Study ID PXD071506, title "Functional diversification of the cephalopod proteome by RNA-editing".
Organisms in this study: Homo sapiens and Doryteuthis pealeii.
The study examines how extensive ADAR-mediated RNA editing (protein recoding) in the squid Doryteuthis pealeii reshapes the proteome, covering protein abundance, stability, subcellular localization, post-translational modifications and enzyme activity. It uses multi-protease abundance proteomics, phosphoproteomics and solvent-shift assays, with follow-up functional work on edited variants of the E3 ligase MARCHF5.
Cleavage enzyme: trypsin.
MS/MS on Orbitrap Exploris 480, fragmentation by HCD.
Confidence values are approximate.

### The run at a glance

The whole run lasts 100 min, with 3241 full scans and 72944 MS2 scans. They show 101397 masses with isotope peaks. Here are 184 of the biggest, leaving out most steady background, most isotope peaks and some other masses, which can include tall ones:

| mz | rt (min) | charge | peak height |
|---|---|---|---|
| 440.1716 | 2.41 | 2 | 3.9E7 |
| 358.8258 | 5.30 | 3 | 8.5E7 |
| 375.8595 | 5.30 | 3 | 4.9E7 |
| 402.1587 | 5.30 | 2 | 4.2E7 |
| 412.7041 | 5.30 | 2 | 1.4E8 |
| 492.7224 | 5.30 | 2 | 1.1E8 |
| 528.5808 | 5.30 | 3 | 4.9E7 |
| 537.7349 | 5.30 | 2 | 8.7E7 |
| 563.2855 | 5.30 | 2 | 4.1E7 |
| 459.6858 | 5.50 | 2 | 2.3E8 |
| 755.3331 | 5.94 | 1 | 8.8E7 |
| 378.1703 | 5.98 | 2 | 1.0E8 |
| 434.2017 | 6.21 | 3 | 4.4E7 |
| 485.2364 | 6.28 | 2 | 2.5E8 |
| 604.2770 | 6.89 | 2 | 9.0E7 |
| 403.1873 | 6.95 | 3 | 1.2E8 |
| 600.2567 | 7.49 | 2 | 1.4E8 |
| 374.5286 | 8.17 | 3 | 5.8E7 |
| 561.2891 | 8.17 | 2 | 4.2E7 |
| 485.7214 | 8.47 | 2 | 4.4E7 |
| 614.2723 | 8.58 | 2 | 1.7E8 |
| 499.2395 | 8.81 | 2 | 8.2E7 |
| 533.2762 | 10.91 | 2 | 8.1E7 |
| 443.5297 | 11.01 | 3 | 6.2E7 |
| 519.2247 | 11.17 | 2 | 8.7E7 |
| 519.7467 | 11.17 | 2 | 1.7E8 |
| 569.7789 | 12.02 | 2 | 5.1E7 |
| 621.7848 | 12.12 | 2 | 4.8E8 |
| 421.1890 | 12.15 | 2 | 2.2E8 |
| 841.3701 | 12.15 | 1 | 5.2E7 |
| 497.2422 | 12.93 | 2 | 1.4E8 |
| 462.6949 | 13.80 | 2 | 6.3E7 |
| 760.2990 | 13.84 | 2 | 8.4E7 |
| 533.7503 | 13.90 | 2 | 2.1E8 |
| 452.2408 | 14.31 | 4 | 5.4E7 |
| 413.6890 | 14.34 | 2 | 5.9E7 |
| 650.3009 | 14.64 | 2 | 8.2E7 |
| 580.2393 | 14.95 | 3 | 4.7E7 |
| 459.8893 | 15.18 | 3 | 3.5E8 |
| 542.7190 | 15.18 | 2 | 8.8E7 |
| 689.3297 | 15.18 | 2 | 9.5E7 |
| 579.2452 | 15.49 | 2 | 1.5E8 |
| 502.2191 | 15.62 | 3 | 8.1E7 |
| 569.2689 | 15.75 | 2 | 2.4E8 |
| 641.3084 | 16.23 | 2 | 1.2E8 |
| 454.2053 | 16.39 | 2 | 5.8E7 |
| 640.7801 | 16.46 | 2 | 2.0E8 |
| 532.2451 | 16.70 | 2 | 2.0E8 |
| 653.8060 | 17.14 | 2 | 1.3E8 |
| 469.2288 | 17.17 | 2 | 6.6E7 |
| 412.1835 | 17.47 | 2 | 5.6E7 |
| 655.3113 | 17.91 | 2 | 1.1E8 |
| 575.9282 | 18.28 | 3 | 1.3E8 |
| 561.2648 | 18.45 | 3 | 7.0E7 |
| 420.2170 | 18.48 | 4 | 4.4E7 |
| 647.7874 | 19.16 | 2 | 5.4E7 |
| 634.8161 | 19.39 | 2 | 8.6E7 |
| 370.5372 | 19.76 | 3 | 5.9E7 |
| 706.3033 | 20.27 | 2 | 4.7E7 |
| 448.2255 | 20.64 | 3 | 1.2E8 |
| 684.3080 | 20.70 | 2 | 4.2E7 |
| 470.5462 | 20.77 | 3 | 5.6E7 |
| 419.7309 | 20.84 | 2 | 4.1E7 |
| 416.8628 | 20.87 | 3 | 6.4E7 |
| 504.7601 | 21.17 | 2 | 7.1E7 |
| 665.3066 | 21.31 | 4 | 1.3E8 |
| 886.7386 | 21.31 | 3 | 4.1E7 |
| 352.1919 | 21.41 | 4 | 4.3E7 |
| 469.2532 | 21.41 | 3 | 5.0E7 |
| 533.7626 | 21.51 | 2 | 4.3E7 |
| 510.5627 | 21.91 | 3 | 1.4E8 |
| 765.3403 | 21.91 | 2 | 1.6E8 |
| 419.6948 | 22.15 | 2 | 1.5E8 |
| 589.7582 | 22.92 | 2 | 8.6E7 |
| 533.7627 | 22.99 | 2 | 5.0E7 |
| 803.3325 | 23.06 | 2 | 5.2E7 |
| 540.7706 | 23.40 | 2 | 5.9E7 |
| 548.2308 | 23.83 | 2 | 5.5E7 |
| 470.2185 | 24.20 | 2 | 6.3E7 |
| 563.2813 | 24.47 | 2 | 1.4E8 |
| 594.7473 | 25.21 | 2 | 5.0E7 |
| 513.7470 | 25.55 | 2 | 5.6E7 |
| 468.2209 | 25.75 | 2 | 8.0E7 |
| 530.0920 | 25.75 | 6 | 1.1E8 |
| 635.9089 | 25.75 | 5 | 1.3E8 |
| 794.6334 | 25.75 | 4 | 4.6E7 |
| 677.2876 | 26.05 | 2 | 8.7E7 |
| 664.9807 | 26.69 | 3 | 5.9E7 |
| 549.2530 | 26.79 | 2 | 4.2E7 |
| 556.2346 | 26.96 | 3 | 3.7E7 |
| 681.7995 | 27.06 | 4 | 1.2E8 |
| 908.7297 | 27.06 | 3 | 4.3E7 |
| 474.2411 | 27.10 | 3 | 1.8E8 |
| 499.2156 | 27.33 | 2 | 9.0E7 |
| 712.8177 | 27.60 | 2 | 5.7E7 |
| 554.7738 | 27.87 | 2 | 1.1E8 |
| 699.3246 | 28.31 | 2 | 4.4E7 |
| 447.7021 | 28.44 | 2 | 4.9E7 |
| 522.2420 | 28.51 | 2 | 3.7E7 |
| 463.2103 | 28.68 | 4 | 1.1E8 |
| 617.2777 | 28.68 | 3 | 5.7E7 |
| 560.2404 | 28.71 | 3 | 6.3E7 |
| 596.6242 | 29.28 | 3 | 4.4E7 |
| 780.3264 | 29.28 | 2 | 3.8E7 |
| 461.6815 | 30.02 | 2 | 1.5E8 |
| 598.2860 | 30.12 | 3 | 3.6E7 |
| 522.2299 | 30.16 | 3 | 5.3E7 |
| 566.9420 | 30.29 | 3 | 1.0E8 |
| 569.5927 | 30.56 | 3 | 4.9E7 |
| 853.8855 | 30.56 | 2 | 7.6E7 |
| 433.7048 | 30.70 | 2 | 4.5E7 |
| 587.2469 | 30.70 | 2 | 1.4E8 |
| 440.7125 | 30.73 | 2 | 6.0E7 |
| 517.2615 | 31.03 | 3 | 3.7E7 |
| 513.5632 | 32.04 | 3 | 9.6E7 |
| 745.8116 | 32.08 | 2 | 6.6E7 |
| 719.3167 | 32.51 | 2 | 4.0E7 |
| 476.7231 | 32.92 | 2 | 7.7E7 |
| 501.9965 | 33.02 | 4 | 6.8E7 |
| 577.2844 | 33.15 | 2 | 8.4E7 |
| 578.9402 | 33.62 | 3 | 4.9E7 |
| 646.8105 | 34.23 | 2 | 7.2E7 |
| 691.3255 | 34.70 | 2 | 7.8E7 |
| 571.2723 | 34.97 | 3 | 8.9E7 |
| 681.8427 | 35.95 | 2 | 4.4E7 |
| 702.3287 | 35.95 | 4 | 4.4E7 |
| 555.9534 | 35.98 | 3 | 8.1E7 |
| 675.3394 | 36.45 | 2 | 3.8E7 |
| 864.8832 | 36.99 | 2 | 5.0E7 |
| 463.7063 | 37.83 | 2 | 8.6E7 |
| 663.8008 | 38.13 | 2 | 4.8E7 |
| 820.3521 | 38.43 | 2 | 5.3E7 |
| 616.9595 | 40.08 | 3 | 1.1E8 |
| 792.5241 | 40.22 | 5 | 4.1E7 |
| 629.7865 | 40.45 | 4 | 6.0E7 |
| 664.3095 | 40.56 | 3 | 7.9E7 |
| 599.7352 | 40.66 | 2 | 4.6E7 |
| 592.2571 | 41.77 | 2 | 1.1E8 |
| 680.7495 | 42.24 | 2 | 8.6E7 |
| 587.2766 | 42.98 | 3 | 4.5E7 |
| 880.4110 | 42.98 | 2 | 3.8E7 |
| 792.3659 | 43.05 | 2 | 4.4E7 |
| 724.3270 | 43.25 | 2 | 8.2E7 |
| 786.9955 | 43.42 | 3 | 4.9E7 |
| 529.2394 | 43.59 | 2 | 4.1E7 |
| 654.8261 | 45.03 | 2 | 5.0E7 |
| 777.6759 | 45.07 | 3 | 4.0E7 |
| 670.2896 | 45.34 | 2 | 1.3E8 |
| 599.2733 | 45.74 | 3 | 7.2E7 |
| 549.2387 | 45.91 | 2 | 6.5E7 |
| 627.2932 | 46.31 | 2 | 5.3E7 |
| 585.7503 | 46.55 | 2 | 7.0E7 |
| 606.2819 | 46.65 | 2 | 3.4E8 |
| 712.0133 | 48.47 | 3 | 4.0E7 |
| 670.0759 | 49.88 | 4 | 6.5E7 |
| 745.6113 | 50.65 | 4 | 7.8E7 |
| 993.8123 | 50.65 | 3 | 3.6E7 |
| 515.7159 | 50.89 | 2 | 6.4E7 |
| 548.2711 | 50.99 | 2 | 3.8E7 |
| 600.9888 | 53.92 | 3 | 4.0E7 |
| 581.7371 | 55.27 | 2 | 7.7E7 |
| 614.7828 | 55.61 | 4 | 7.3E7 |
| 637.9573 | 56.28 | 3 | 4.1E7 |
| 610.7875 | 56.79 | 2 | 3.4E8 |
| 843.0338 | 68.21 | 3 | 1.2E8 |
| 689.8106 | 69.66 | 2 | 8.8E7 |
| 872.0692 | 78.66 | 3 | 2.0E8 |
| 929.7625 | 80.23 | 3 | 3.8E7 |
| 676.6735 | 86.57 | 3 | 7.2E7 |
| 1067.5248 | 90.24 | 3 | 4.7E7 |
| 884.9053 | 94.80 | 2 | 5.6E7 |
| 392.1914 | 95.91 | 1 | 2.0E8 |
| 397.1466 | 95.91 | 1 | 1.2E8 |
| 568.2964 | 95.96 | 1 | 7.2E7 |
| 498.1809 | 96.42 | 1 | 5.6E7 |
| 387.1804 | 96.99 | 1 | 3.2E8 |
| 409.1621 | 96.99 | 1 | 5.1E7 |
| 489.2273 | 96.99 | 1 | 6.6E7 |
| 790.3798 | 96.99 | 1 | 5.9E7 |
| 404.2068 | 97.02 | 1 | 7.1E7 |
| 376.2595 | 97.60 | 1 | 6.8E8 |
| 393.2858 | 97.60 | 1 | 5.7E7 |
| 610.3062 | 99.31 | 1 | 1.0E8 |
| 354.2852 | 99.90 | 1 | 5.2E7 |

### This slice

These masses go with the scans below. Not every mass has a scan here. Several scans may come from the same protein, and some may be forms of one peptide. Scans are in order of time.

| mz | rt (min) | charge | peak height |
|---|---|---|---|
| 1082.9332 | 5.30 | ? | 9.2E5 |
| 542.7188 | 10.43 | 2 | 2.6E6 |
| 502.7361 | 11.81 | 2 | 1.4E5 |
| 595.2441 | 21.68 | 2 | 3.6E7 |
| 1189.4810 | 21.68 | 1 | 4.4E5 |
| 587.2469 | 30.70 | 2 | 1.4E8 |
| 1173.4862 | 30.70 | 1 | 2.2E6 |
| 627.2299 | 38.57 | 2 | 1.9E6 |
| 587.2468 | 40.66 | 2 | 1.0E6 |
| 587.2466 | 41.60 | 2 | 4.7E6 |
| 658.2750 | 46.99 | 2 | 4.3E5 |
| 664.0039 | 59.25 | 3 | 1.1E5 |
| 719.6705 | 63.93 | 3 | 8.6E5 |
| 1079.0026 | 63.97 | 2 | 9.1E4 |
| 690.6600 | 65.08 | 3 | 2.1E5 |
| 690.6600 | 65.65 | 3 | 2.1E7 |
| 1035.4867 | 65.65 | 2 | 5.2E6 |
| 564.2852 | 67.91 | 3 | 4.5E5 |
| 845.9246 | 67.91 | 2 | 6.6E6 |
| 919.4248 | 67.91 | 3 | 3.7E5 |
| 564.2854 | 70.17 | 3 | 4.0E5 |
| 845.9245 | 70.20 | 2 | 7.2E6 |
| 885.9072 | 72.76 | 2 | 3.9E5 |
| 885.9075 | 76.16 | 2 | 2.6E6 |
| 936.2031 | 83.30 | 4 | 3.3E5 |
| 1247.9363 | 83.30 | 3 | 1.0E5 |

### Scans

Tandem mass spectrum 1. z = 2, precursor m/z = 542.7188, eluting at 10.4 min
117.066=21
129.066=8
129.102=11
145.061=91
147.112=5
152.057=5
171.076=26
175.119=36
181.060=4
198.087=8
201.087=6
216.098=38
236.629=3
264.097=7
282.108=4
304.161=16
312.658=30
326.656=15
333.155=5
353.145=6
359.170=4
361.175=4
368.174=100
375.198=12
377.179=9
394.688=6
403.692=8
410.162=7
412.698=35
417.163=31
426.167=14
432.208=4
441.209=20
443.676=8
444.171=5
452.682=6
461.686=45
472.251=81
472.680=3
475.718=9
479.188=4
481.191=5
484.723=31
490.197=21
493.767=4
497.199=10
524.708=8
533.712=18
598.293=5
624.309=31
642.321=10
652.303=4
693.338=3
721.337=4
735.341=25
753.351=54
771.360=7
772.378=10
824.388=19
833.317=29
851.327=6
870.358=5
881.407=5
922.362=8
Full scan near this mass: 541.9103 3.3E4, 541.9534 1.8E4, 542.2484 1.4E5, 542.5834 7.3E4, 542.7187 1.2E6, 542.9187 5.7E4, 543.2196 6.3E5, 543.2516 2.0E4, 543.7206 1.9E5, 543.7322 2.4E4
Hits:
#1 SGAETS[Phospho]PAER (55%)
#2 SGAET[Phospho]SPAER (45%)
Protein: Neurofilament protein (NF220, Q25388, Doryteuthis pealeii)
Peaks accounted for (first sequence):
y1 175.12
y2 304.16
y3 375.20
y4 472.25
b2 145.06
b3 216.10
y6-H3PO4 642.32
y7-H3PO4 771.36
y7-H2O 851.33
y7-H2O++ 426.17
y8-H2O 922.36
y8-H2O++ 461.69
y9-H2O++ 490.20
b3-H2O 198.09
a2 117.07
precursor-H2O++ 533.71

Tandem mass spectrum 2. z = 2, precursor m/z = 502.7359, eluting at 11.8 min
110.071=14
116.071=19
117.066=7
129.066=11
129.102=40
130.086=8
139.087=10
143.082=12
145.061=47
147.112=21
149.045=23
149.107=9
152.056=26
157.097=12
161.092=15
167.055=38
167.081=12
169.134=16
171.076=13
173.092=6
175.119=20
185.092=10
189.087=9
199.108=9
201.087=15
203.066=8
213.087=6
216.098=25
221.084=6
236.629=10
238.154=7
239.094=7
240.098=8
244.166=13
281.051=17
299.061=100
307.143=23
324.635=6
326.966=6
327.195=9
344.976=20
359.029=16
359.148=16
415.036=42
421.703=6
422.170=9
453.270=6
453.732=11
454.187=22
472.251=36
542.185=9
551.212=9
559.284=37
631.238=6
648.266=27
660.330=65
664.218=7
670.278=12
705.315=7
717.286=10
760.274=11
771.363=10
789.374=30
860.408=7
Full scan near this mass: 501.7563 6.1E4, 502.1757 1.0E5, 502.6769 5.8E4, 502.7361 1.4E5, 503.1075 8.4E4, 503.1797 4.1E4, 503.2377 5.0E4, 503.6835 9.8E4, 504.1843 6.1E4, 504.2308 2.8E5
Hits:
#1 SGAETSPAER (99%)
Protein: Neurofilament protein (NF220, Q25388, Doryteuthis pealeii)
Peaks accounted for:
y1 175.12
y4 472.25
y5 559.28
y6 660.33
y7 789.37
y8 860.41
b2 145.06
b3 216.10
y7-H2O 771.36
y8-H2O++ 421.70
a2 117.07

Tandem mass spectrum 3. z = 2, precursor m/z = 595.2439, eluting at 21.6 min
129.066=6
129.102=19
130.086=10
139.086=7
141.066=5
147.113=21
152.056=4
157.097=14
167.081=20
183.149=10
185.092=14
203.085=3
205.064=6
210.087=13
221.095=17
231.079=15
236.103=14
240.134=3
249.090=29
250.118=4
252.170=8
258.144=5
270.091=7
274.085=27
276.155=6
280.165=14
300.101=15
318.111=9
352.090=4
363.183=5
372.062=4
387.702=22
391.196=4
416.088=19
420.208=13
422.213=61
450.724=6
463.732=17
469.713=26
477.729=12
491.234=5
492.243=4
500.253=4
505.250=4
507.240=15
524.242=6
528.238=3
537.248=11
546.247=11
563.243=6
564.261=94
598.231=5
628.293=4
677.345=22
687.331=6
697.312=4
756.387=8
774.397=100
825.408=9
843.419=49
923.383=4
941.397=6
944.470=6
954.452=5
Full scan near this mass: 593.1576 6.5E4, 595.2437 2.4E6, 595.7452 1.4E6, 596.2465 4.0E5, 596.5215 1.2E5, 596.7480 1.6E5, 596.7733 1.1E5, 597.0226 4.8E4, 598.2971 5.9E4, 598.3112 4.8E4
Hits:
#1 M[Oxidation]TS[Phospho]PIGSGSEK (99%)
Protein: Neurofilament protein (NF220, Q25388, Doryteuthis pealeii)
Peaks accounted for:
y1 147.11
y2 276.16
y3 363.18
y4 420.21
y5 507.24
y6 564.26
y7 677.35
y8 774.40
y8++ 387.70
y9 941.40
b2 249.09
b3 416.09
y1-H2O 129.10
y1-NH3 130.09
y2-H2O 258.14
y8-H2O 756.39
y9-H3PO4 843.42
y9-H2O 923.38
y9-H3PO4++ 422.21
y10-H3PO4 944.47
b2-CH4SO 185.09
b2-H2O 231.08
b3-H3PO4 318.11
b3-CH4SO 352.09
a2 221.10
precursor-CH4SO++ 563.24

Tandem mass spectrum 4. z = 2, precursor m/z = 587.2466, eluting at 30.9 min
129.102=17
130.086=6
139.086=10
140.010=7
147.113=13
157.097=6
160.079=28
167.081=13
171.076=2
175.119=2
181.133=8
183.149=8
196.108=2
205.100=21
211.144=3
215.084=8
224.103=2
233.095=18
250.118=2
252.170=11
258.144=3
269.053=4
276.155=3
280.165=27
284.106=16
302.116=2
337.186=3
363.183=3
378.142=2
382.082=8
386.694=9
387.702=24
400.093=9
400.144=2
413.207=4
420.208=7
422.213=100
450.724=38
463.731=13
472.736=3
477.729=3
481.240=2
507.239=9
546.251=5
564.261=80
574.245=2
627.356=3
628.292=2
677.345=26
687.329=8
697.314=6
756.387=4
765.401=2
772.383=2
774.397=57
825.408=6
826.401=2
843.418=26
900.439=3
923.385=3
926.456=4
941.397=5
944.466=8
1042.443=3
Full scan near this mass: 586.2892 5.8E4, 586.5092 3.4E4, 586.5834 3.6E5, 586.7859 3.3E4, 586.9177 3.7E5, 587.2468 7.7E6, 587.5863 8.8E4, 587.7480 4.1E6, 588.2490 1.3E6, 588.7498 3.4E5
Against scan 3, this peptide measures about 15.99 Da lighter. The peaks in common include scan 3's y3, y4, y5, y6, y7, y8, y8++ and y9. Shifted by that mass: that scan's b2 to 233.10, b3 to 400.09.
Hits:
#1 MTS[Phospho]PIGSGSEK (99%)
Protein: Neurofilament protein (NF220, Q25388, Doryteuthis pealeii)
Peaks accounted for:
y1 147.11
y2 276.16
y3 363.18
y4 420.21
y5 507.24
y6 564.26
y7 677.35
y8 774.40
y8++ 387.70
y9 941.40
y10 1042.44
b2 233.10
b3 400.09
y1-H2O 129.10
y1-NH3 130.09
y2-H2O 258.14
y6-H2O 546.25
y8-H2O 756.39
y9-H3PO4 843.42
y9-H2O 923.39
y9-H3PO4++ 422.21
y10-H3PO4 944.47
y10-H3PO4++ 472.74
b2-H2O 215.08
b3-H3PO4 302.12
b3-H2O 382.08
a2 205.10
int(PI-CO) 183.15
int(PI) 211.14
int(TS[Phospho]) 269.05
int(S[Phospho]PI) 378.14

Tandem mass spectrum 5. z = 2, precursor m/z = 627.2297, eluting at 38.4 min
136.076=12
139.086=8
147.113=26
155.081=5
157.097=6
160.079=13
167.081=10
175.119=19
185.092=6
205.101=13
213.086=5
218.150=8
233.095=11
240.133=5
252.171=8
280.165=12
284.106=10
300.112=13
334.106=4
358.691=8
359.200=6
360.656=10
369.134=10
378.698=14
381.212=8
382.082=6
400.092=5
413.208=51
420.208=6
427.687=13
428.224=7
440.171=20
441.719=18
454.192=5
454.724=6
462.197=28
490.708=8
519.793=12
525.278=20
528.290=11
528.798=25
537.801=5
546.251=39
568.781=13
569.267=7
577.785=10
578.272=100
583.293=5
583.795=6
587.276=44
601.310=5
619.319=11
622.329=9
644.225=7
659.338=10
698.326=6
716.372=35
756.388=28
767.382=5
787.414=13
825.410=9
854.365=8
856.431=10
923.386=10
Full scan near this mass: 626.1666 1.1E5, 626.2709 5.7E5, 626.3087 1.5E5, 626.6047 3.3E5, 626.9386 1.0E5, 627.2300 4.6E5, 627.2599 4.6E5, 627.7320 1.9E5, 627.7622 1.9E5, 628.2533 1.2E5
Compared with scan 4, this peptide measures about 79.97 Da heavier. Shared peaks include that scan's b2, b3, y1 and y4. Moved by the same mass, divided by the ion's charge: scan 4's y6 to 644.23, y8 to 854.37, y8++ to 427.69.
Hits:
#1 MTS[Phospho]PIGS[Phospho]GSEK (90%)
#2 MTS[Phospho]PIGSGS[Phospho]EK (10%)
Protein: Neurofilament protein (NF220, Q25388, Doryteuthis pealeii)
Peaks accounted for (first sequence):
y1 147.11
y4 420.21
y6 644.23
y8 854.37
y8++ 427.69
b2 233.10
b3 400.09
y6-H3PO4 546.25
y7-H3PO4 659.34
y8-H3PO4 756.39
y8-H3PO4++ 378.70
y9-H3PO4 923.39
y9-H3PO4++ 462.20
b3-H2O 382.08
a2 205.10

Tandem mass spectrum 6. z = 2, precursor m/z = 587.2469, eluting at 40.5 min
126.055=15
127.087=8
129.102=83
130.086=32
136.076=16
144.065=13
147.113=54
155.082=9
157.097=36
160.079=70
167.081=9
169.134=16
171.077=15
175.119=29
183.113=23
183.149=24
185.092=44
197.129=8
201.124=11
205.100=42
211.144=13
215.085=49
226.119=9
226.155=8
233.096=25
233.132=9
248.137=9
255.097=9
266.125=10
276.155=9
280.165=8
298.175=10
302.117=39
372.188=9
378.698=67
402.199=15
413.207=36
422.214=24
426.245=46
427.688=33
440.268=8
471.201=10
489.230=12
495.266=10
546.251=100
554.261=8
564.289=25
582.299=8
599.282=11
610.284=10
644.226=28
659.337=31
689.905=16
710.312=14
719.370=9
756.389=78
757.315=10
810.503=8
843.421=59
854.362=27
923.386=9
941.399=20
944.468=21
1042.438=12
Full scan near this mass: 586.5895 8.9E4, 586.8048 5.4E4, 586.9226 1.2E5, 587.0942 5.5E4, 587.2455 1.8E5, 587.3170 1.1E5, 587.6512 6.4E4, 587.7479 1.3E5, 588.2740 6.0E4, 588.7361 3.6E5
Same precursor as scan 4, but 10 min later. A modification may sit on another residue here, which would move the fragments between the two sites. Recurring here: scan 4's b2, y1, y2, y9 and y10.
Hits:
#1 MTSPIGSGS[Phospho]EK (70%)
#2 MTSPIGS[Phospho]GSEK (25%)
Protein: Neurofilament protein (NF220, Q25388, Doryteuthis pealeii)
Peaks accounted for (first sequence):
y1 147.11
y2 276.16
y6 644.23
y7 757.32
y8 854.36
y8++ 427.69
y9 941.40
y9++ 471.20
y10 1042.44
b2 233.10
y1-H2O 129.10
y1-NH3 130.09
y4-H3PO4 402.20
y5-H3PO4 489.23
y6-H3PO4 546.25
y7-H3PO4 659.34
y8-H3PO4 756.39
y8-H3PO4++ 378.70
y9-H3PO4 843.42
y9-H2O 923.39
y9-H3PO4++ 422.21
y10-H3PO4 944.47
b2-H2O 215.09
b3-H2O 302.12
a2 205.10
int(SP-CO) 157.10
int(SP-H2O) 167.08
int(PI-CO) 183.15
int(SP) 185.09
int(PI) 211.14
int(SPI-H2O) 280.17
int(SPI) 298.18

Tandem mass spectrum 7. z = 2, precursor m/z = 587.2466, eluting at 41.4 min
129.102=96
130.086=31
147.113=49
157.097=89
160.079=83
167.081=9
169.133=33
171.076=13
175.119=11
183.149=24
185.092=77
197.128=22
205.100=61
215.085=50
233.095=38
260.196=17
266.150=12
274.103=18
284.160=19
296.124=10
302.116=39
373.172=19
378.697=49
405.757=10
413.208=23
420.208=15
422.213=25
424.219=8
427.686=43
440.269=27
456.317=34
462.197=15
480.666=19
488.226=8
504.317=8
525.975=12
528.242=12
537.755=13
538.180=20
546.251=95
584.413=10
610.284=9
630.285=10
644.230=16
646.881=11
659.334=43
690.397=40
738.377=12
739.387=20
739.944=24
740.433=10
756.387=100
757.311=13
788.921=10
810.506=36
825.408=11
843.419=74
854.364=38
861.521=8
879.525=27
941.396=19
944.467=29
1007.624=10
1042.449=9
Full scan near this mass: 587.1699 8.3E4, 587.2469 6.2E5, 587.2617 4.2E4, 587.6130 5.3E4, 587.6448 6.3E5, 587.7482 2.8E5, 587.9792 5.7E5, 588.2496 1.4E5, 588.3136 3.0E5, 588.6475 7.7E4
Same precursor as scan 4, but 11 min later. A modification may sit on another residue here, which would move the fragments between the two sites. The peaks in common include that scan's b2, y1, y4, y9 and y10.
Hits:
#1 MTSPIGS[Phospho]GSEK (95%)
Protein: Neurofilament protein (NF220, Q25388, Doryteuthis pealeii)
Peaks accounted for:
y1 147.11
y4 420.21
y6 644.23
y7 757.31
y8 854.36
y8++ 427.69
y9 941.40
y10 1042.45
b2 233.10
y1-H2O 129.10
y1-NH3 130.09
y6-H3PO4 546.25
y7-H3PO4 659.33
y8-H3PO4 756.39
y8-H3PO4++ 378.70
y9-H3PO4 843.42
y9-H3PO4++ 422.21
y9-H2O++ 462.20
y10-H3PO4 944.47
b2-H2O 215.09
b3-H2O 302.12
a2 205.10
int(SP-CO) 157.10
int(SP-H2O) 167.08
int(SP) 185.09
int(GSE) 274.10

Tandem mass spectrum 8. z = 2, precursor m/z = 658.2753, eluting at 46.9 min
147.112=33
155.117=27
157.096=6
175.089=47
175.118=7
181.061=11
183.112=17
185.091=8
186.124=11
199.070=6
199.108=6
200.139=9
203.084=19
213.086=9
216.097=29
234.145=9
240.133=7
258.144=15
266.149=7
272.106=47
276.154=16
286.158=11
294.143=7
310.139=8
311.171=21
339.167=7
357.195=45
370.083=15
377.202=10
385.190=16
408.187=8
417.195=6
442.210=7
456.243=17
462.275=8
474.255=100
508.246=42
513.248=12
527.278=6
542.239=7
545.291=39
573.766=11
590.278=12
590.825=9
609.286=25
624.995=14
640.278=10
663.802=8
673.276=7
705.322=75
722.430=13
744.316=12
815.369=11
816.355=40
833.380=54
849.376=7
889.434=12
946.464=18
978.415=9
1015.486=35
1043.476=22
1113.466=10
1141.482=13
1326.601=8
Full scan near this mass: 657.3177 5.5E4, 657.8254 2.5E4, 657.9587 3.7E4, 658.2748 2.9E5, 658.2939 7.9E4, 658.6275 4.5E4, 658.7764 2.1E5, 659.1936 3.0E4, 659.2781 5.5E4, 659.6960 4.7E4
Hits:
#1 AMS[Phospho]LQC[Carbamidomethyl]APTEK (99%)
Protein: Neurofilament protein (NF220, Q25388, Doryteuthis pealeii)
Peaks accounted for:
y1 147.11
y2 276.15
y3 377.20
y4 474.26
y5 545.29
y6 705.32
y7 833.38
y7++ 417.20
y8 946.46
y9 1113.47
b2 203.08
b3 370.08
y2-H2O 258.14
y4-H2O 456.24
y5-H2O 527.28
y7-H2O 815.37
y7-NH3 816.36
y7-H2O++ 408.19
y9-H3PO4 1015.49
y9-H3PO4++ 508.25
y10-H3PO4++ 573.77
b3-H3PO4 272.11
b4-H3PO4 385.19
b5-H3PO4 513.25
b6-H3PO4 673.28
b7-H3PO4 744.32
a2 175.09
precursor-H3PO4++ 609.29
int(PT) 199.11

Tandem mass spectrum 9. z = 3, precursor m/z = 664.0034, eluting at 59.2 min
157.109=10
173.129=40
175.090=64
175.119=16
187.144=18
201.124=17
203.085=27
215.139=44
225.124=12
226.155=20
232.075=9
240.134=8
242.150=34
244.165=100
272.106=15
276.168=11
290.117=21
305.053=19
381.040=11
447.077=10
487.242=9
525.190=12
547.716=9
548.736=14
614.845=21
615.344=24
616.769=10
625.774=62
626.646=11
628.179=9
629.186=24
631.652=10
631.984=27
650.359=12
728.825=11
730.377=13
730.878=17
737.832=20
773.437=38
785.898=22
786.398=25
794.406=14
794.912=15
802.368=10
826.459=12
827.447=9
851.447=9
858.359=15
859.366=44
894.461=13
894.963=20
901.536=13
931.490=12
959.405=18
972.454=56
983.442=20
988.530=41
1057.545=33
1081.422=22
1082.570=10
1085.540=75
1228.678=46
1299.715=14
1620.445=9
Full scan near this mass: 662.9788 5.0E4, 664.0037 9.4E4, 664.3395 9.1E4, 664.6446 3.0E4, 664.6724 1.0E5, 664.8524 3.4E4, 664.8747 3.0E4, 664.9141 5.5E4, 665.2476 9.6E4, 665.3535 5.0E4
Hits:
#1 AMSLQC[Carbamidomethyl]APTEKPLSDTIK (99%)
Protein: Neurofilament protein (NF220, Q25388, Doryteuthis pealeii)
Peaks accounted for:
y7 773.44
y8 901.54
y11 1228.68
y11++ 614.85
y12 1299.72
y12++ 650.36
y13++ 730.38
y14++ 794.41
y16++ 894.46
b2 203.09
b3 290.12
y14-NH3++ 785.90
b3-H2O 272.11
a2 175.09
y11++ 13C 615.34
y13++ 13C 730.88
y14-NH3++ 13C 786.40
y14++ 13C 794.91
y16++ 13C 894.96

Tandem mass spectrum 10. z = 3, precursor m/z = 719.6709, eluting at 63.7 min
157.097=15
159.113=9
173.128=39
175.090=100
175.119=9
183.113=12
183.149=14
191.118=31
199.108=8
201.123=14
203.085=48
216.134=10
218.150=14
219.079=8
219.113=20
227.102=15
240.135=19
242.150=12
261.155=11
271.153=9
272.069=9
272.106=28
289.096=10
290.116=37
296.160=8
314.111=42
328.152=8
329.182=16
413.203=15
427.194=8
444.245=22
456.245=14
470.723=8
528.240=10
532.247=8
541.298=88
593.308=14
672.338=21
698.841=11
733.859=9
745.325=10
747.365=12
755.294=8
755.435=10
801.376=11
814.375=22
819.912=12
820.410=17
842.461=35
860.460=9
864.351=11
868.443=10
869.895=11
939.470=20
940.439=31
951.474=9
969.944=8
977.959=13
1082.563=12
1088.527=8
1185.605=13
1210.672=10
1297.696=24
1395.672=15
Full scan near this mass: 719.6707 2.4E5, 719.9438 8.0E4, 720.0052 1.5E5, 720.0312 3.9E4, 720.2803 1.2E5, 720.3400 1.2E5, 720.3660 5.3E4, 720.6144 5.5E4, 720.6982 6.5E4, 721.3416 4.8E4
Against scan 9, this peptide measures about 167.00 Da heavier. The peaks in common include that scan's b2 and b3. Moved by the same mass, divided by the ion's charge: scan 9's y7 to 940.44 (y8 here), y11 to 1395.67 (y12 here), y12++ to 733.86 (y13++ here), y16++ to 977.96 (y17++ here).
Hits:
#1 AMSLQC[Carbamidomethyl]APTEKPLSDTIKS[Phospho] (85%)
Protein: Neurofilament protein (NF220, Q25388, Doryteuthis pealeii)
Peaks accounted for:
y2 314.11
y3 427.19
y4 528.24
y8 940.44
y8++ 470.72
y12 1395.67
y13++ 733.86
y17++ 977.96
b2 203.09
b3 290.12
y2-H3PO4 216.13
y8-H3PO4 842.46
y12-H3PO4 1297.70
b3-H2O 272.11
a2 175.09
int(PTE) 328.15
int(SLQ) 329.18
int(PLSD) 413.20
int(PTEK) 456.25

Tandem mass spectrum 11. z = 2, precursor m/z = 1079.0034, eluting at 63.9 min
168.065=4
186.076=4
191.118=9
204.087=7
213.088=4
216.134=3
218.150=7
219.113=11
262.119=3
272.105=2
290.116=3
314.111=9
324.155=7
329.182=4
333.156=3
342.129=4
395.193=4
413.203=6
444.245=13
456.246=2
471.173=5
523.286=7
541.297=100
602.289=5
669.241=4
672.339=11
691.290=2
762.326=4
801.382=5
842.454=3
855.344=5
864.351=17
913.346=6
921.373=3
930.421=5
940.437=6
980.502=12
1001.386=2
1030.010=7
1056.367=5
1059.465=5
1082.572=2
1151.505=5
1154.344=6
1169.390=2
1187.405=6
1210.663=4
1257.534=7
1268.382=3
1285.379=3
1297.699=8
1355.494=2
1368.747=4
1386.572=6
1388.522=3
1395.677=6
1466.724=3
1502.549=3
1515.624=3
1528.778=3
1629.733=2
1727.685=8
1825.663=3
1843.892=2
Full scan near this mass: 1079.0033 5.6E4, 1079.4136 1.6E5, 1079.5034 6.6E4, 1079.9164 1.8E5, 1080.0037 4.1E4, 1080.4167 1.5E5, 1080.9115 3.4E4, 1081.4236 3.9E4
Same neutral mass as scan 10, at another charge and at about the same time. Shared peaks include scan 10's b3, y2, y8 and y12.
Hits:
#1 AMSLQC[Carbamidomethyl]APTEKPLSDTIKS[Phospho] (80%)
#2 AMSLQC[Carbamidomethyl]APTEKPLS[Phospho]DTIKS (5%)
Protein: Neurofilament protein (NF220, Q25388, Doryteuthis pealeii)
Peaks accounted for (first sequence):
y2 314.11
y8 940.44
y12 1395.68
y13 1466.72
b3 290.12
b6 691.29
b7 762.33
b17 1843.89
y2-H3PO4 216.13
y8-H3PO4 842.45
y12-H3PO4 1297.70
y13-H3PO4 1368.75
y14-H3PO4 1528.78
b3-H2O 272.11
a3 262.12
precursor-H3PO4++ 1030.01

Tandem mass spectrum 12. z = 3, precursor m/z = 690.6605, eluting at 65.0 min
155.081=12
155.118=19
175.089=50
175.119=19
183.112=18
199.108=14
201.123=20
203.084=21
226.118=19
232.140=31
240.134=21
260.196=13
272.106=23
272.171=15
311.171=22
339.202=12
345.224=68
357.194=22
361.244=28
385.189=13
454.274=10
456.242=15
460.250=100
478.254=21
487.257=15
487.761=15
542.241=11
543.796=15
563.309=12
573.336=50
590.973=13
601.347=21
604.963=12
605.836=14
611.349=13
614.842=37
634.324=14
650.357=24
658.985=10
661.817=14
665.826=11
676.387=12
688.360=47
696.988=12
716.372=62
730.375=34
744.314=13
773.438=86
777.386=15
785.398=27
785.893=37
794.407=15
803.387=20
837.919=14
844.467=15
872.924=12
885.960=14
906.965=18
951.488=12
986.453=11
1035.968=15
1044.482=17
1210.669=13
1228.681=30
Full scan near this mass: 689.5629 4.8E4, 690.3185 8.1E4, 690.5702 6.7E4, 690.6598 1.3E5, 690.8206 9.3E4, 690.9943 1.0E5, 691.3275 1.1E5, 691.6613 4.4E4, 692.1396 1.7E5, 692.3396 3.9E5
Relative to scan 9, the neutral mass is about 79.97 Da heavier. Recurring here: scan 9's b2, y7, y11, y11++, y12++, y13++ and y14++.
Hits:
#1 AMS[Phospho]LQC[Carbamidomethyl]APTEKPLSDTIK (99%)
Protein: Neurofilament protein (NF220, Q25388, Doryteuthis pealeii)
Peaks accounted for:
y2 260.20
y3 361.24
y6 676.39
y7 773.44
y11 1228.68
y11++ 614.84
y12++ 650.36
y13++ 730.38
y14++ 794.41
b2 203.08
y11-H2O 1210.67
y11-H2O++ 605.84
y14-H2O++ 785.40
y14-NH3++ 785.89
b3-H3PO4 272.11
b4-H3PO4 385.19
b7-H3PO4 744.31
a2 175.09
int(PTEK) 456.24

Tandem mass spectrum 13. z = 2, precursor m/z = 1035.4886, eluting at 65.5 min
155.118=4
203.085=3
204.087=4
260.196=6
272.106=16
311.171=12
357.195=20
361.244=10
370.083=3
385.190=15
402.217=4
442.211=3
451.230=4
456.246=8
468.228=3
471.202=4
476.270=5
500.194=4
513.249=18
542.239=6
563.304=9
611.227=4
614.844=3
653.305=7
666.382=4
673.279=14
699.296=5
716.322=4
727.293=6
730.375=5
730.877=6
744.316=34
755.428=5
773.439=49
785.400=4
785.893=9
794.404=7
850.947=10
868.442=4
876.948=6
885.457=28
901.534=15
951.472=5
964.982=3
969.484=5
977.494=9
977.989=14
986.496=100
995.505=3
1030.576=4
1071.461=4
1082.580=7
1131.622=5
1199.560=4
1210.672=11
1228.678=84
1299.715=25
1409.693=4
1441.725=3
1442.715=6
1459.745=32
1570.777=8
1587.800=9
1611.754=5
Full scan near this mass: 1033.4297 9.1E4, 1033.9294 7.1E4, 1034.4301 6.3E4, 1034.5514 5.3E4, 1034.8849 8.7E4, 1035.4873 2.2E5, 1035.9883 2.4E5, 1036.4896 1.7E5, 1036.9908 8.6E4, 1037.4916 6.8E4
The same neutral mass as scan 12, in a different charge state and at about the same time. Recurring here: scan 12's b2, y2, y3, y7, y11, y11++, y13++ and y14++.
Hits:
#1 AMS[Phospho]LQC[Carbamidomethyl]APTEKPLSDTIK (99%)
Protein: Neurofilament protein (NF220, Q25388, Doryteuthis pealeii)
Peaks accounted for:
y2 260.20
y3 361.24
y4 476.27
y5 563.30
y7 773.44
y8 901.53
y9 1030.58
y10 1131.62
y11 1228.68
y11++ 614.84
y12 1299.72
y13 1459.75
y13++ 730.38
y14 1587.80
y14++ 794.40
y15++ 850.95
b2 203.09
b3 370.08
b5 611.23
y7-H2O 755.43
y11-H2O 1210.67
y13-H2O 1441.73
y13-NH3 1442.72
y14-NH3 1570.78
y14-H2O++ 785.40
y14-NH3++ 785.89
y16-H3PO4++ 885.46
b3-H3PO4 272.11
b4-H3PO4 385.19
b5-H3PO4 513.25
b6-H3PO4 673.28
b7-H3PO4 744.32
b10-H3PO4 1071.46
b11-H3PO4 1199.56
b13-H3PO4 1409.69
b15-H3PO4 1611.75
precursor-H3PO4++ 986.50
int(PTEK) 456.25
int(PTEKPL) 666.38
y13++ 13C 730.88

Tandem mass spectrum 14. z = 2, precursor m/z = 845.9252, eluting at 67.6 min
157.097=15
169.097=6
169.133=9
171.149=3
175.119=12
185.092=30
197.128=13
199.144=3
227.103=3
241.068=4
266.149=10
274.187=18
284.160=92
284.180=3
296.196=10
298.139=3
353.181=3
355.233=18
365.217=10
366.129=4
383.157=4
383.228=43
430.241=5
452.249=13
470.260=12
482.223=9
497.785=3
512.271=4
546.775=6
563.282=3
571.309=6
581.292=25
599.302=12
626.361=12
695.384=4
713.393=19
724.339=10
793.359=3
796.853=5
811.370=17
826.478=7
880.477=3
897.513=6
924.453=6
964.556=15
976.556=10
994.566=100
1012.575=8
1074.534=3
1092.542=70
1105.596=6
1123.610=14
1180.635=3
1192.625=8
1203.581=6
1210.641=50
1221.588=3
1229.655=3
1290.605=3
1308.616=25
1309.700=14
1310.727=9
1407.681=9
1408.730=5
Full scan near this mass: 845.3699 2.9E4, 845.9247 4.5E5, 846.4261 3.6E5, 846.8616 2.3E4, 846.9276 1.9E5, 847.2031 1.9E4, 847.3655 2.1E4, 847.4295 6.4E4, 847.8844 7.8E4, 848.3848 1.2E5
Hits:
#1 SPVVSEPAISPVSS[Phospho]VR (70%)
#2 SPVVSEPAISPVS[Phospho]SVR (30%)
Protein: Neurofilament protein (NF220, Q25388, Doryteuthis pealeii)
Peaks accounted for (first sequence):
y1 175.12
y2 274.19
y6 724.34
y7 811.37
y8 924.45
y10 1092.54
y10++ 546.78
y11 1221.59
y12 1308.62
y13 1407.68
b2 185.09
b3 284.16
b4 383.23
b5 470.26
b6 599.30
b9 880.48
y4-H3PO4 430.24
y6-H3PO4 626.36
y7-H3PO4 713.39
y7-H2O 793.36
y8-H3PO4 826.48
y9-H3PO4 897.51
y10-H3PO4 994.57
y10-H2O 1074.53
y10-H3PO4++ 497.79
y11-H3PO4 1123.61
y11-H2O 1203.58
y12-H3PO4 1210.64
y12-H2O 1290.61
y13-H3PO4 1309.70
b3-H2O 266.15
b4-H2O 365.22
b5-H2O 452.25
b6-H2O 581.29
a2 157.10
a4 355.23
a6 571.31
int(PA) 169.10
int(PV-CO) 169.13
int(VV-CO) 171.15
int(PV) 197.13
int(VV) 199.14
int(EP) 227.10
int(PVV) 296.20
int(EPA) 298.14
int(PVVSE) 512.27

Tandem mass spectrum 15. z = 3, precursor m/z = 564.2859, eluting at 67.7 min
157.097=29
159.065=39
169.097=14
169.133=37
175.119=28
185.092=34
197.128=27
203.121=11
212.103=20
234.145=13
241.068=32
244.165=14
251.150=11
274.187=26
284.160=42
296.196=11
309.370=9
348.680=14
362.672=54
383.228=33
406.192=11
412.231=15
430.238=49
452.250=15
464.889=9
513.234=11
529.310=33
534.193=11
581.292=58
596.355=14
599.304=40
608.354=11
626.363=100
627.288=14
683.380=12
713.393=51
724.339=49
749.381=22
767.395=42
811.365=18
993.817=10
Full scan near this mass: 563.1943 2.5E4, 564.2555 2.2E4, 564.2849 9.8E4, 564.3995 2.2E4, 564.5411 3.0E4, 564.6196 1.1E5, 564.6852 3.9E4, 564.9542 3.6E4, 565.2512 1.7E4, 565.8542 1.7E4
Hits:
#1 SPVVSEPAISPVSS[Phospho]VR (70%)
#2 SPVVSEPAISPVS[Phospho]SVR (30%)
Protein: Neurofilament protein (NF220, Q25388, Doryteuthis pealeii)
Peaks accounted for (first sequence):
y1 175.12
y2 274.19
y5 627.29
y6 724.34
y6++ 362.67
y7 811.37
y7++ 406.19
b2 185.09
b3 284.16
b4 383.23
b6 599.30
b8 767.40
y4-H3PO4 430.24
y5-H3PO4 529.31
y6-H3PO4 626.36
y7-H3PO4 713.39
b5-H2O 452.25
b6-H2O 581.29
b8-H2O 749.38
a2 157.10
int(PA) 169.10
int(PV-CO) 169.13
int(PV) 197.13
int(PVV) 296.20

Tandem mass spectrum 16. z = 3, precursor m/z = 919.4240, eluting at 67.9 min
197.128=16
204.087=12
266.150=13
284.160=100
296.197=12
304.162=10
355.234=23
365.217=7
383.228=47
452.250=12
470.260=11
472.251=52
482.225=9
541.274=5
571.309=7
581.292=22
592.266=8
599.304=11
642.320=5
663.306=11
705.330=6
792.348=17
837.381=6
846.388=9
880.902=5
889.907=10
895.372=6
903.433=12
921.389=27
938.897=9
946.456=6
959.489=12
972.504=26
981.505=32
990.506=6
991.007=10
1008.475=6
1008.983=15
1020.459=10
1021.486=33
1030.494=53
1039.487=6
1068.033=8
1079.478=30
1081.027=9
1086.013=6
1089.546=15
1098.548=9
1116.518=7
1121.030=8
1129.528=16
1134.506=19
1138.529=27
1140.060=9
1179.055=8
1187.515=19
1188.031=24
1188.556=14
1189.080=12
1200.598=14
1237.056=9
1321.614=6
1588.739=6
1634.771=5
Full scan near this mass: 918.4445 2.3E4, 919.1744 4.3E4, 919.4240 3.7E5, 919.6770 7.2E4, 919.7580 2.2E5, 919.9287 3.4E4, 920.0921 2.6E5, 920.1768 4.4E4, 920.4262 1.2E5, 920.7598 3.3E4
Hits:
#1 SPVVSEPAISPVSSVRS[Phospho]GAETS[Phospho]PAER (45%)
#2 SPVVSEPAISPVSS[Phospho]VRSGAETS[Phospho]PAER (20%)
#3 SPVVSEPAISPVS[Phospho]SVRSGAETS[Phospho]PAER (20%)
Protein: Neurofilament protein (NF220, Q25388, Doryteuthis pealeii)
Peaks accounted for (first sequence):
y2 304.16
y4 472.25
y16++ 895.37
y17++ 938.90
y20++ 1079.48
y22++ 1187.52
y23++ 1237.06
b3 284.16
b4 383.23
b5 470.26
b6 599.30
b20++ 1008.98
y5-H3PO4 541.27
y6-H3PO4 642.32
y16-H3PO4++ 846.39
y17-H3PO4++ 889.91
y18-H3PO4++ 946.46
y20-H3PO4++ 1030.49
y22-H3PO4++ 1138.53
b3-H2O 266.15
b4-H2O 365.22
b5-H2O 452.25
b6-H2O 581.29
a4 355.23
a6 571.31
int(PV) 197.13
int(PVV) 296.20

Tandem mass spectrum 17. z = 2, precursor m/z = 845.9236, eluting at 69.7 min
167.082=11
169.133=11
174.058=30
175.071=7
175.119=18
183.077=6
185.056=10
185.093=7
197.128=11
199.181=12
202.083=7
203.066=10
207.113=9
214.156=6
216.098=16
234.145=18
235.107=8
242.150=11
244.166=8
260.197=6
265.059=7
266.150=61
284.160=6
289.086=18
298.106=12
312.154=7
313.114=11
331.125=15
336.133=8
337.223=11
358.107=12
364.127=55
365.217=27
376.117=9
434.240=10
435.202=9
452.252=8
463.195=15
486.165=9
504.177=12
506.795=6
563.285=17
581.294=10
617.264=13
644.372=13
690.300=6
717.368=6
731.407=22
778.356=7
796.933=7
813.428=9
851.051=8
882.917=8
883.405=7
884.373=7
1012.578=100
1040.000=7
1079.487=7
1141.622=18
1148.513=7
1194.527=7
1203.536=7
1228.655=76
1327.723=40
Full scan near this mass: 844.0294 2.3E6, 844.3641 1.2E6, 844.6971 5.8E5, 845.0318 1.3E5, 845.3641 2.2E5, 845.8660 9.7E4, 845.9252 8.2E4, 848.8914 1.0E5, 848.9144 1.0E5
Hits:
#1 S[Phospho]PVVSEPAISPVSSVR (99%)
Protein: Neurofilament protein (NF220, Q25388, Doryteuthis pealeii)
Peaks accounted for:
y1 175.12
y6 644.37
y7 731.41
y10 1012.58
y10++ 506.80
y11 1141.62
y12 1228.66
y13 1327.72
b2 265.06
b3 364.13
b4 463.20
b2-H3PO4 167.08
b3-H3PO4 266.15
b4-H3PO4 365.22
b5-H3PO4 452.25
b6-H3PO4 581.29
a3 336.13
a4 435.20
precursor-H3PO4++ 796.93
int(PV-CO) 169.13
int(SS) 175.07
int(SP) 185.09
int(PV) 197.13
int(SPV) 284.16

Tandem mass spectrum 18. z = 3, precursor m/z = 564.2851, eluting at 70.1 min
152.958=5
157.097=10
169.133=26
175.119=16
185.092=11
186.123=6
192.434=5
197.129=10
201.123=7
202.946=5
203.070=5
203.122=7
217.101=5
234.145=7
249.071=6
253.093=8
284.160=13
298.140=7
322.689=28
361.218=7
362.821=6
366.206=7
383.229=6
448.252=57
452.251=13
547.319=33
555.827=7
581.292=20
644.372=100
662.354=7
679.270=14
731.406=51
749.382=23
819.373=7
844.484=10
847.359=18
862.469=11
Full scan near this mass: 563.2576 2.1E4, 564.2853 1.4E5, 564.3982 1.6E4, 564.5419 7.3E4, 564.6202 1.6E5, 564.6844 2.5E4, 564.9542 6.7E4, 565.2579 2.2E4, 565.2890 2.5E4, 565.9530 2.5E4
The same neutral mass as scan 17, in a different charge state and at about the same time. A modification may sit on another residue here, which would move the fragments between the two sites. The peaks in common include scan 17's y1, y6 and y7.
Hits:
#1 SPVVS[Phospho]EPAISPVSSVR (98%)
Protein: Neurofilament protein (NF220, Q25388, Doryteuthis pealeii)
Peaks accounted for:
y1 175.12
y3 361.22
y4 448.25
y5 547.32
y6 644.37
y6++ 322.69
y7 731.41
y7++ 366.21
y8 844.48
b2 185.09
b3 284.16
b4 383.23
b6 679.27
b8 847.36
b5-H3PO4 452.25
b6-H3PO4 581.29
b8-H3PO4 749.38
b9-H3PO4 862.47
a2 157.10
int(PV-CO) 169.13
int(PV) 197.13
int(IS) 201.12
int(EPA) 298.14

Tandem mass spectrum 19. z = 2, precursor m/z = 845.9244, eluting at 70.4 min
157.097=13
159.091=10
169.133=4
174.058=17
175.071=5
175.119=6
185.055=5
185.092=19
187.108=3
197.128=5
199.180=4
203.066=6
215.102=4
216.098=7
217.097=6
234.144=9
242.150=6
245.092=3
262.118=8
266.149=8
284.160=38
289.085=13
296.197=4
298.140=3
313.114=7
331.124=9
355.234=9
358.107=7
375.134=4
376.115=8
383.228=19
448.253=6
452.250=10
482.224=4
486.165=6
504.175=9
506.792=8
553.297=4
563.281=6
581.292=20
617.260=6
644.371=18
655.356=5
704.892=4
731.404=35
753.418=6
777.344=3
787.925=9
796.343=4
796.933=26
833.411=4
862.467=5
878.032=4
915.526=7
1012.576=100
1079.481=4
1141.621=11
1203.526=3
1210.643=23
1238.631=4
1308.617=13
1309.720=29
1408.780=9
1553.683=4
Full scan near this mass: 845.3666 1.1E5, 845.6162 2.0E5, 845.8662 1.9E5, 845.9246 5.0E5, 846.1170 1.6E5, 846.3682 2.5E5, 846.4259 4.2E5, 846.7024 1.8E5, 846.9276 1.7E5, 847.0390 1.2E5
Same neutral mass as scan 18, in a different charge state and at about the same time. The peaks in common include scan 18's b2, b3, b4, y1, y4, y6 and y7.
Hits:
#1 SPVVS[Phospho]EPAISPVSSVR (99%)
Protein: Neurofilament protein (NF220, Q25388, Doryteuthis pealeii)
Peaks accounted for:
y1 175.12
y4 448.25
y6 644.37
y7 731.40
y9 915.53
y10 1012.58
y10++ 506.79
y11 1141.62
y12 1308.62
b2 185.09
b3 284.16
b4 383.23
y12-H3PO4 1210.64
y13-H3PO4 1309.72
y13-H3PO4++ 655.36
y14-H3PO4 1408.78
y14-H3PO4++ 704.89
y15-H3PO4++ 753.42
b3-H2O 266.15
b5-H3PO4 452.25
b6-H3PO4 581.29
b9-H3PO4 862.47
a2 157.10
a4 355.23
precursor-H3PO4++ 796.93
int(PV-CO) 169.13
int(SS) 175.07
int(VS) 187.11
int(PV) 197.13
int(PVV) 296.20
int(EPA) 298.14

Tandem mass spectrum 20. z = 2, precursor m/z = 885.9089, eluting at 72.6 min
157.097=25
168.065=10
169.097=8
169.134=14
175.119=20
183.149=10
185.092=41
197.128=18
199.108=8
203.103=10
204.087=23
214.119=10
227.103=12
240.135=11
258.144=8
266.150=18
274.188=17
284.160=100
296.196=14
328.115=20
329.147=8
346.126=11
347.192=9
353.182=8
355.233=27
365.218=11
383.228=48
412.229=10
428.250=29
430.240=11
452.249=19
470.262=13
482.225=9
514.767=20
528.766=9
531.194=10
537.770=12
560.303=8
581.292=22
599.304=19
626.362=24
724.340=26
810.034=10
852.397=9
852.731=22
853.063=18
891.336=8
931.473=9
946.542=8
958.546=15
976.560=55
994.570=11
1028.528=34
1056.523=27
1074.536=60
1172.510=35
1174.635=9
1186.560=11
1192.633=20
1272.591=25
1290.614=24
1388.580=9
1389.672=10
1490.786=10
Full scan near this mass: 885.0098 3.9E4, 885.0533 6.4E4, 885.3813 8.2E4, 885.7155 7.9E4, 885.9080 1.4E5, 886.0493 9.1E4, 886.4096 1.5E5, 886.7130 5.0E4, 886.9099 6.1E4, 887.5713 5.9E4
Compared with scan 19, the neutral mass is about 79.97 Da heavier. Shared peaks include that scan's b2, b3, b4 and y1. Moved by the same mass: scan 19's y6 to 724.34, y12 to 1388.58.
Hits:
#1 SPVVSEPAIS[Phospho]PVSS[Phospho]VR (70%)
#2 SPVVSEPAIS[Phospho]PVS[Phospho]SVR (30%)
Protein: Neurofilament protein (NF220, Q25388, Doryteuthis pealeii)
Peaks accounted for (first sequence):
y1 175.12
y2 274.19
y6 724.34
y7 891.34
y10 1172.51
y12 1388.58
b2 185.09
b3 284.16
b4 383.23
b5 470.26
b6 599.30
y4-H3PO4 430.24
y6-H3PO4 626.36
y10-H3PO4 1074.54
y10-H3PO4++ 537.77
y12-H3PO4 1290.61
y13-H3PO4 1389.67
b3-H2O 266.15
b4-H2O 365.22
b5-H2O 452.25
b6-H2O 581.29
a2 157.10
a4 355.23
int(PA) 169.10
int(PV-CO) 169.13
int(PV) 197.13
int(EP-CO) 199.11
int(EP) 227.10
int(PVV) 296.20

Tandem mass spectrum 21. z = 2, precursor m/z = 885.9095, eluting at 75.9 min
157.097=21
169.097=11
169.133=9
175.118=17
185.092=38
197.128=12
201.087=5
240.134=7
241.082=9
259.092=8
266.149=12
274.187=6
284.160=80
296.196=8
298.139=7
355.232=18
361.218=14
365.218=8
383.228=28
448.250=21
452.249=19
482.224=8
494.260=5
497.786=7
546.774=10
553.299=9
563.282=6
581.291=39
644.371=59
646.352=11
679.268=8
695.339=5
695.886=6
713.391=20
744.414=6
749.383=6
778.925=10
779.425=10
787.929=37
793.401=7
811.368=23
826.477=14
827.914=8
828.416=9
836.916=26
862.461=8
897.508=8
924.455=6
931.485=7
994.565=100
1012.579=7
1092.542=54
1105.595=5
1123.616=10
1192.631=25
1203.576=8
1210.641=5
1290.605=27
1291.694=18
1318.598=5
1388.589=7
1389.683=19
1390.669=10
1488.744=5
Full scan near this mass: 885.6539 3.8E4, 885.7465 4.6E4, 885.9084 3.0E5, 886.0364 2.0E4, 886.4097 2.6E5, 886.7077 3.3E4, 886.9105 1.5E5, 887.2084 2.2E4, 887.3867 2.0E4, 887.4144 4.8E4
Compared with scan 19, this peptide measures about 79.97 Da heavier. Recurring here: scan 19's b2, b3, b4, y1, y4 and y6. Moved by the same mass, divided by the ion's charge: scan 19's y7 to 811.37, y10 to 1092.54, y10++ to 546.77, y12 to 1388.59.
Hits:
#1 SPVVS[Phospho]EPAIS[Phospho]PVSSVR (99%)
Protein: Neurofilament protein (NF220, Q25388, Doryteuthis pealeii)
Peaks accounted for:
y1 175.12
y2 274.19
y3 361.22
y4 448.25
y6 644.37
y7 811.37
y8 924.46
y10 1092.54
y10++ 546.77
y12 1388.59
b2 185.09
b3 284.16
b4 383.23
b6 679.27
y7-H3PO4 713.39
y8-H3PO4 826.48
y9-H3PO4 897.51
y10-H3PO4 994.57
y10-H3PO4++ 497.79
y11-H3PO4 1123.62
y11-H2O 1203.58
y12-H3PO4 1290.61
y13-H3PO4 1389.68
y13-H3PO4++ 695.34
y14-H3PO4 1488.74
y15-H3PO4++ 793.40
b3-H2O 266.15
b4-H2O 365.22
b5-H3PO4 452.25
b6-H3PO4 581.29
b8-H3PO4 749.38
b9-H3PO4 862.46
a2 157.10
a4 355.23
precursor-H3PO4++ 836.92
int(PA) 169.10
int(PV-CO) 169.13
int(PV) 197.13
int(PVV) 296.20
int(EPA) 298.14

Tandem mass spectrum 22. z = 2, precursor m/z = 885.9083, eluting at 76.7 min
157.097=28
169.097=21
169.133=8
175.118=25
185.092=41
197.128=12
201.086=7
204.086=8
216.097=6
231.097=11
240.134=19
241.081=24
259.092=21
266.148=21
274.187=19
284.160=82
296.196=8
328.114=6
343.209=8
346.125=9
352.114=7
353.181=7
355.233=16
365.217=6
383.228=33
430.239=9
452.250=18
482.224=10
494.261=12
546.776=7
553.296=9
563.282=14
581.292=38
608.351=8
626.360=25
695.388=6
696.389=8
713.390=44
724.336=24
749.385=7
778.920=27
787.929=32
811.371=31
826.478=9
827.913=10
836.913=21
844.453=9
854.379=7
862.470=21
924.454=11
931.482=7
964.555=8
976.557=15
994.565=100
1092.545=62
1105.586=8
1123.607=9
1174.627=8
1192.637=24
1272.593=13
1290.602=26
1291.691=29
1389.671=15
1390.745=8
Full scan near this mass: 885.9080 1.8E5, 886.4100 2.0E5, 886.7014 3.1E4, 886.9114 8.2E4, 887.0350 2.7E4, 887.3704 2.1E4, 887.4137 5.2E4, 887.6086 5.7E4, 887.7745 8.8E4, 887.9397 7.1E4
Same precursor as scan 21. A modification may sit on another residue here, which would move the fragments between the two sites. Recurring here: scan 21's b3, b4, y1, y2, y7, y8, y10 and y10++.
Hits:
#1 SPVVS[Phospho]EPAISPVSS[Phospho]VR (90%)
#2 SPVVS[Phospho]EPAISPVS[Phospho]SVR (5%)
Protein: Neurofilament protein (NF220, Q25388, Doryteuthis pealeii)
Peaks accounted for (first sequence):
y1 175.12
y2 274.19
y6 724.34
y7 811.37
y8 924.45
y10 1092.55
y10++ 546.78
b2 185.09
b3 284.16
b4 383.23
y3-H3PO4 343.21
y4-H3PO4 430.24
y6-H3PO4 626.36
y7-H3PO4 713.39
y8-H3PO4 826.48
y10-H3PO4 994.57
y11-H3PO4 1123.61
y12-H3PO4 1290.60
y13-H3PO4 1389.67
b3-H2O 266.15
b4-H2O 365.22
b5-H3PO4 452.25
b6-H3PO4 581.29
b8-H3PO4 749.39
b9-H3PO4 862.47
a2 157.10
a4 355.23
precursor-H3PO4++ 836.91
int(PA) 169.10
int(PV-CO) 169.13
int(PV) 197.13
int(PVV) 296.20

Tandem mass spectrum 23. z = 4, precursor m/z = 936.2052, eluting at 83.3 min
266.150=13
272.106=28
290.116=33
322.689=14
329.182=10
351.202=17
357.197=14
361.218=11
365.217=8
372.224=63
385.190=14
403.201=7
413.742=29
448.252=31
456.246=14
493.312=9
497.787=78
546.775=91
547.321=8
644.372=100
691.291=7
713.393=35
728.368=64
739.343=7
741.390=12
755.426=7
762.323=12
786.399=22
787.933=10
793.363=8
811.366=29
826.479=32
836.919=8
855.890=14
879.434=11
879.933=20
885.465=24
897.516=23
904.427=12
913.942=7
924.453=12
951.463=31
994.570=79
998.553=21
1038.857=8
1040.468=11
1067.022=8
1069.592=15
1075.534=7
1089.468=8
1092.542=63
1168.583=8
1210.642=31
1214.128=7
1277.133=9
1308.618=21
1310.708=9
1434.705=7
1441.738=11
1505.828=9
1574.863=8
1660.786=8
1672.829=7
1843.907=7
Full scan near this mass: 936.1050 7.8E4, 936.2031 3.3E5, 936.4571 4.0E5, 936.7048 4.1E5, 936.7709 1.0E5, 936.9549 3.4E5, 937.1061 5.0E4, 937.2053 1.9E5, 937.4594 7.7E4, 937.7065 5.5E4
Relative to scan 21, this peptide measures about 1970.99 Da heavier. Shared peaks include that scan's y3, y4, y6, y7, y8, y10 and y10++.
Hits:
#1 AMSLQC[Carbamidomethyl]APTEKPLSDTIKS[Phospho]PVVSEPAIS[Phospho]PVSSVR (95%)
Protein: Neurofilament protein (NF220, Q25388, Doryteuthis pealeii)
Peaks accounted for:
y3 361.22
y4 448.25
y5 547.32
y6 644.37
y6++ 322.69
y7 811.37
y8 924.45
y10 1092.54
y10++ 546.78
y12 1308.62
b3 290.12
b4 403.20
b6 691.29
b7 762.32
b10 1089.47
y7-H3PO4 713.39
y7-H2O 793.36
y7-H3PO4++ 357.20
y8-H3PO4 826.48
y8-H3PO4++ 413.74
y9-H3PO4 897.52
y10-H3PO4 994.57
y10-H3PO4++ 497.79
y12-H3PO4 1210.64
y15-H3PO4 1505.83
y16-H3PO4 1672.83
y16-H3PO4++ 836.92
y23-H3PO4++ 1214.13
y27-H3PO4++ 1441.74
b3-H2O 272.11
b4-H2O 385.19
b17-NH3++ 913.94
int(SLQ) 329.18
int(PTEK) 456.25

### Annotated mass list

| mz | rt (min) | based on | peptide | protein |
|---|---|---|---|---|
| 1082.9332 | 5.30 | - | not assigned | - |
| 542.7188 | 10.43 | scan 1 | SGAETS[Phospho]PAER (site uncertain) | NF220 |
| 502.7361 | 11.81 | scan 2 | SGAETSPAER | NF220 |
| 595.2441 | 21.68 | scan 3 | M[Oxidation]TS[Phospho]PIGSGSEK | NF220 |
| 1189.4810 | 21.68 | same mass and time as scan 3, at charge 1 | M[Oxidation]TS[Phospho]PIGSGSEK | NF220 |
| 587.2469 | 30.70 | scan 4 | MTS[Phospho]PIGSGSEK | NF220 |
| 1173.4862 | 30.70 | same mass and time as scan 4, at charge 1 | MTS[Phospho]PIGSGSEK | NF220 |
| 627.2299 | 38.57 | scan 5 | MTS[Phospho]PIGS[Phospho]GSEK (site uncertain) | NF220 |
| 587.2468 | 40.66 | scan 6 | MTSPIGSGS[Phospho]EK (site uncertain) | NF220 |
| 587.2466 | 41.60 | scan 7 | MTSPIGS[Phospho]GSEK | NF220 |
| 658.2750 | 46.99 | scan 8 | AMS[Phospho]LQC[Carbamidomethyl]APTEK | NF220 |
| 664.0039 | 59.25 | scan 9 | AMSLQC[Carbamidomethyl]APTEKPLSDTIK | NF220 |
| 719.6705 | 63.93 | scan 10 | AMSLQC[Carbamidomethyl]APTEKPLSDTIKS[Phospho] | NF220 |
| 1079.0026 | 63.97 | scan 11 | AMSLQC[Carbamidomethyl]APTEKPLSDTIKS[Phospho] (site uncertain) | NF220 |
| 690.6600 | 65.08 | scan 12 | AMS[Phospho]LQC[Carbamidomethyl]APTEKPLSDTIK | NF220 |
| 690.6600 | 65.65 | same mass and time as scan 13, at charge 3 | AMS[Phospho]LQC[Carbamidomethyl]APTEKPLSDTIK | NF220 |
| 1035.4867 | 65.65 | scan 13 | AMS[Phospho]LQC[Carbamidomethyl]APTEKPLSDTIK | NF220 |
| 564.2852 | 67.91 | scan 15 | SPVVSEPAISPVSS[Phospho]VR (site uncertain) | NF220 |
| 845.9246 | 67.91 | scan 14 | SPVVSEPAISPVSS[Phospho]VR (site uncertain) | NF220 |
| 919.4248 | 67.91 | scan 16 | SPVVSEPAISPVSSVRS[Phospho]GAETS[Phospho]PAER (site uncertain) | NF220 |
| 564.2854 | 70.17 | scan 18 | SPVVS[Phospho]EPAISPVSSVR | NF220 |
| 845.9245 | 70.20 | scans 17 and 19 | SPVVS[Phospho]EPAISPVSSVR | NF220 |
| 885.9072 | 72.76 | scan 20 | SPVVSEPAIS[Phospho]PVSS[Phospho]VR (site uncertain) | NF220 |
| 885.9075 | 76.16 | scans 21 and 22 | SPVVS[Phospho]EPAIS[Phospho]PVSSVR | NF220 |
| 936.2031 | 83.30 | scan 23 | AMSLQC[Carbamidomethyl]APTEKPLSDTIKS[Phospho]PVVSEPAIS[Phospho]PVSSVR | NF220 |
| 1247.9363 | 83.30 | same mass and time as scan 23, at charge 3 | AMSLQC[Carbamidomethyl]APTEKPLSDTIKS[Phospho]PVVSEPAIS[Phospho]PVSSVR | NF220 |

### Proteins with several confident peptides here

- Scans 1, 2, 3, 4, 5, 6, 7, 8, 9, 10, 11, 12, 13, 14, 15, 16, 17, 18, 19, 20, 21, 22 and 23: 8 peptides of Neurofilament protein (NF220, Q25388, Doryteuthis pealeii). These scans cover residues 671-725 of its 1200 residues.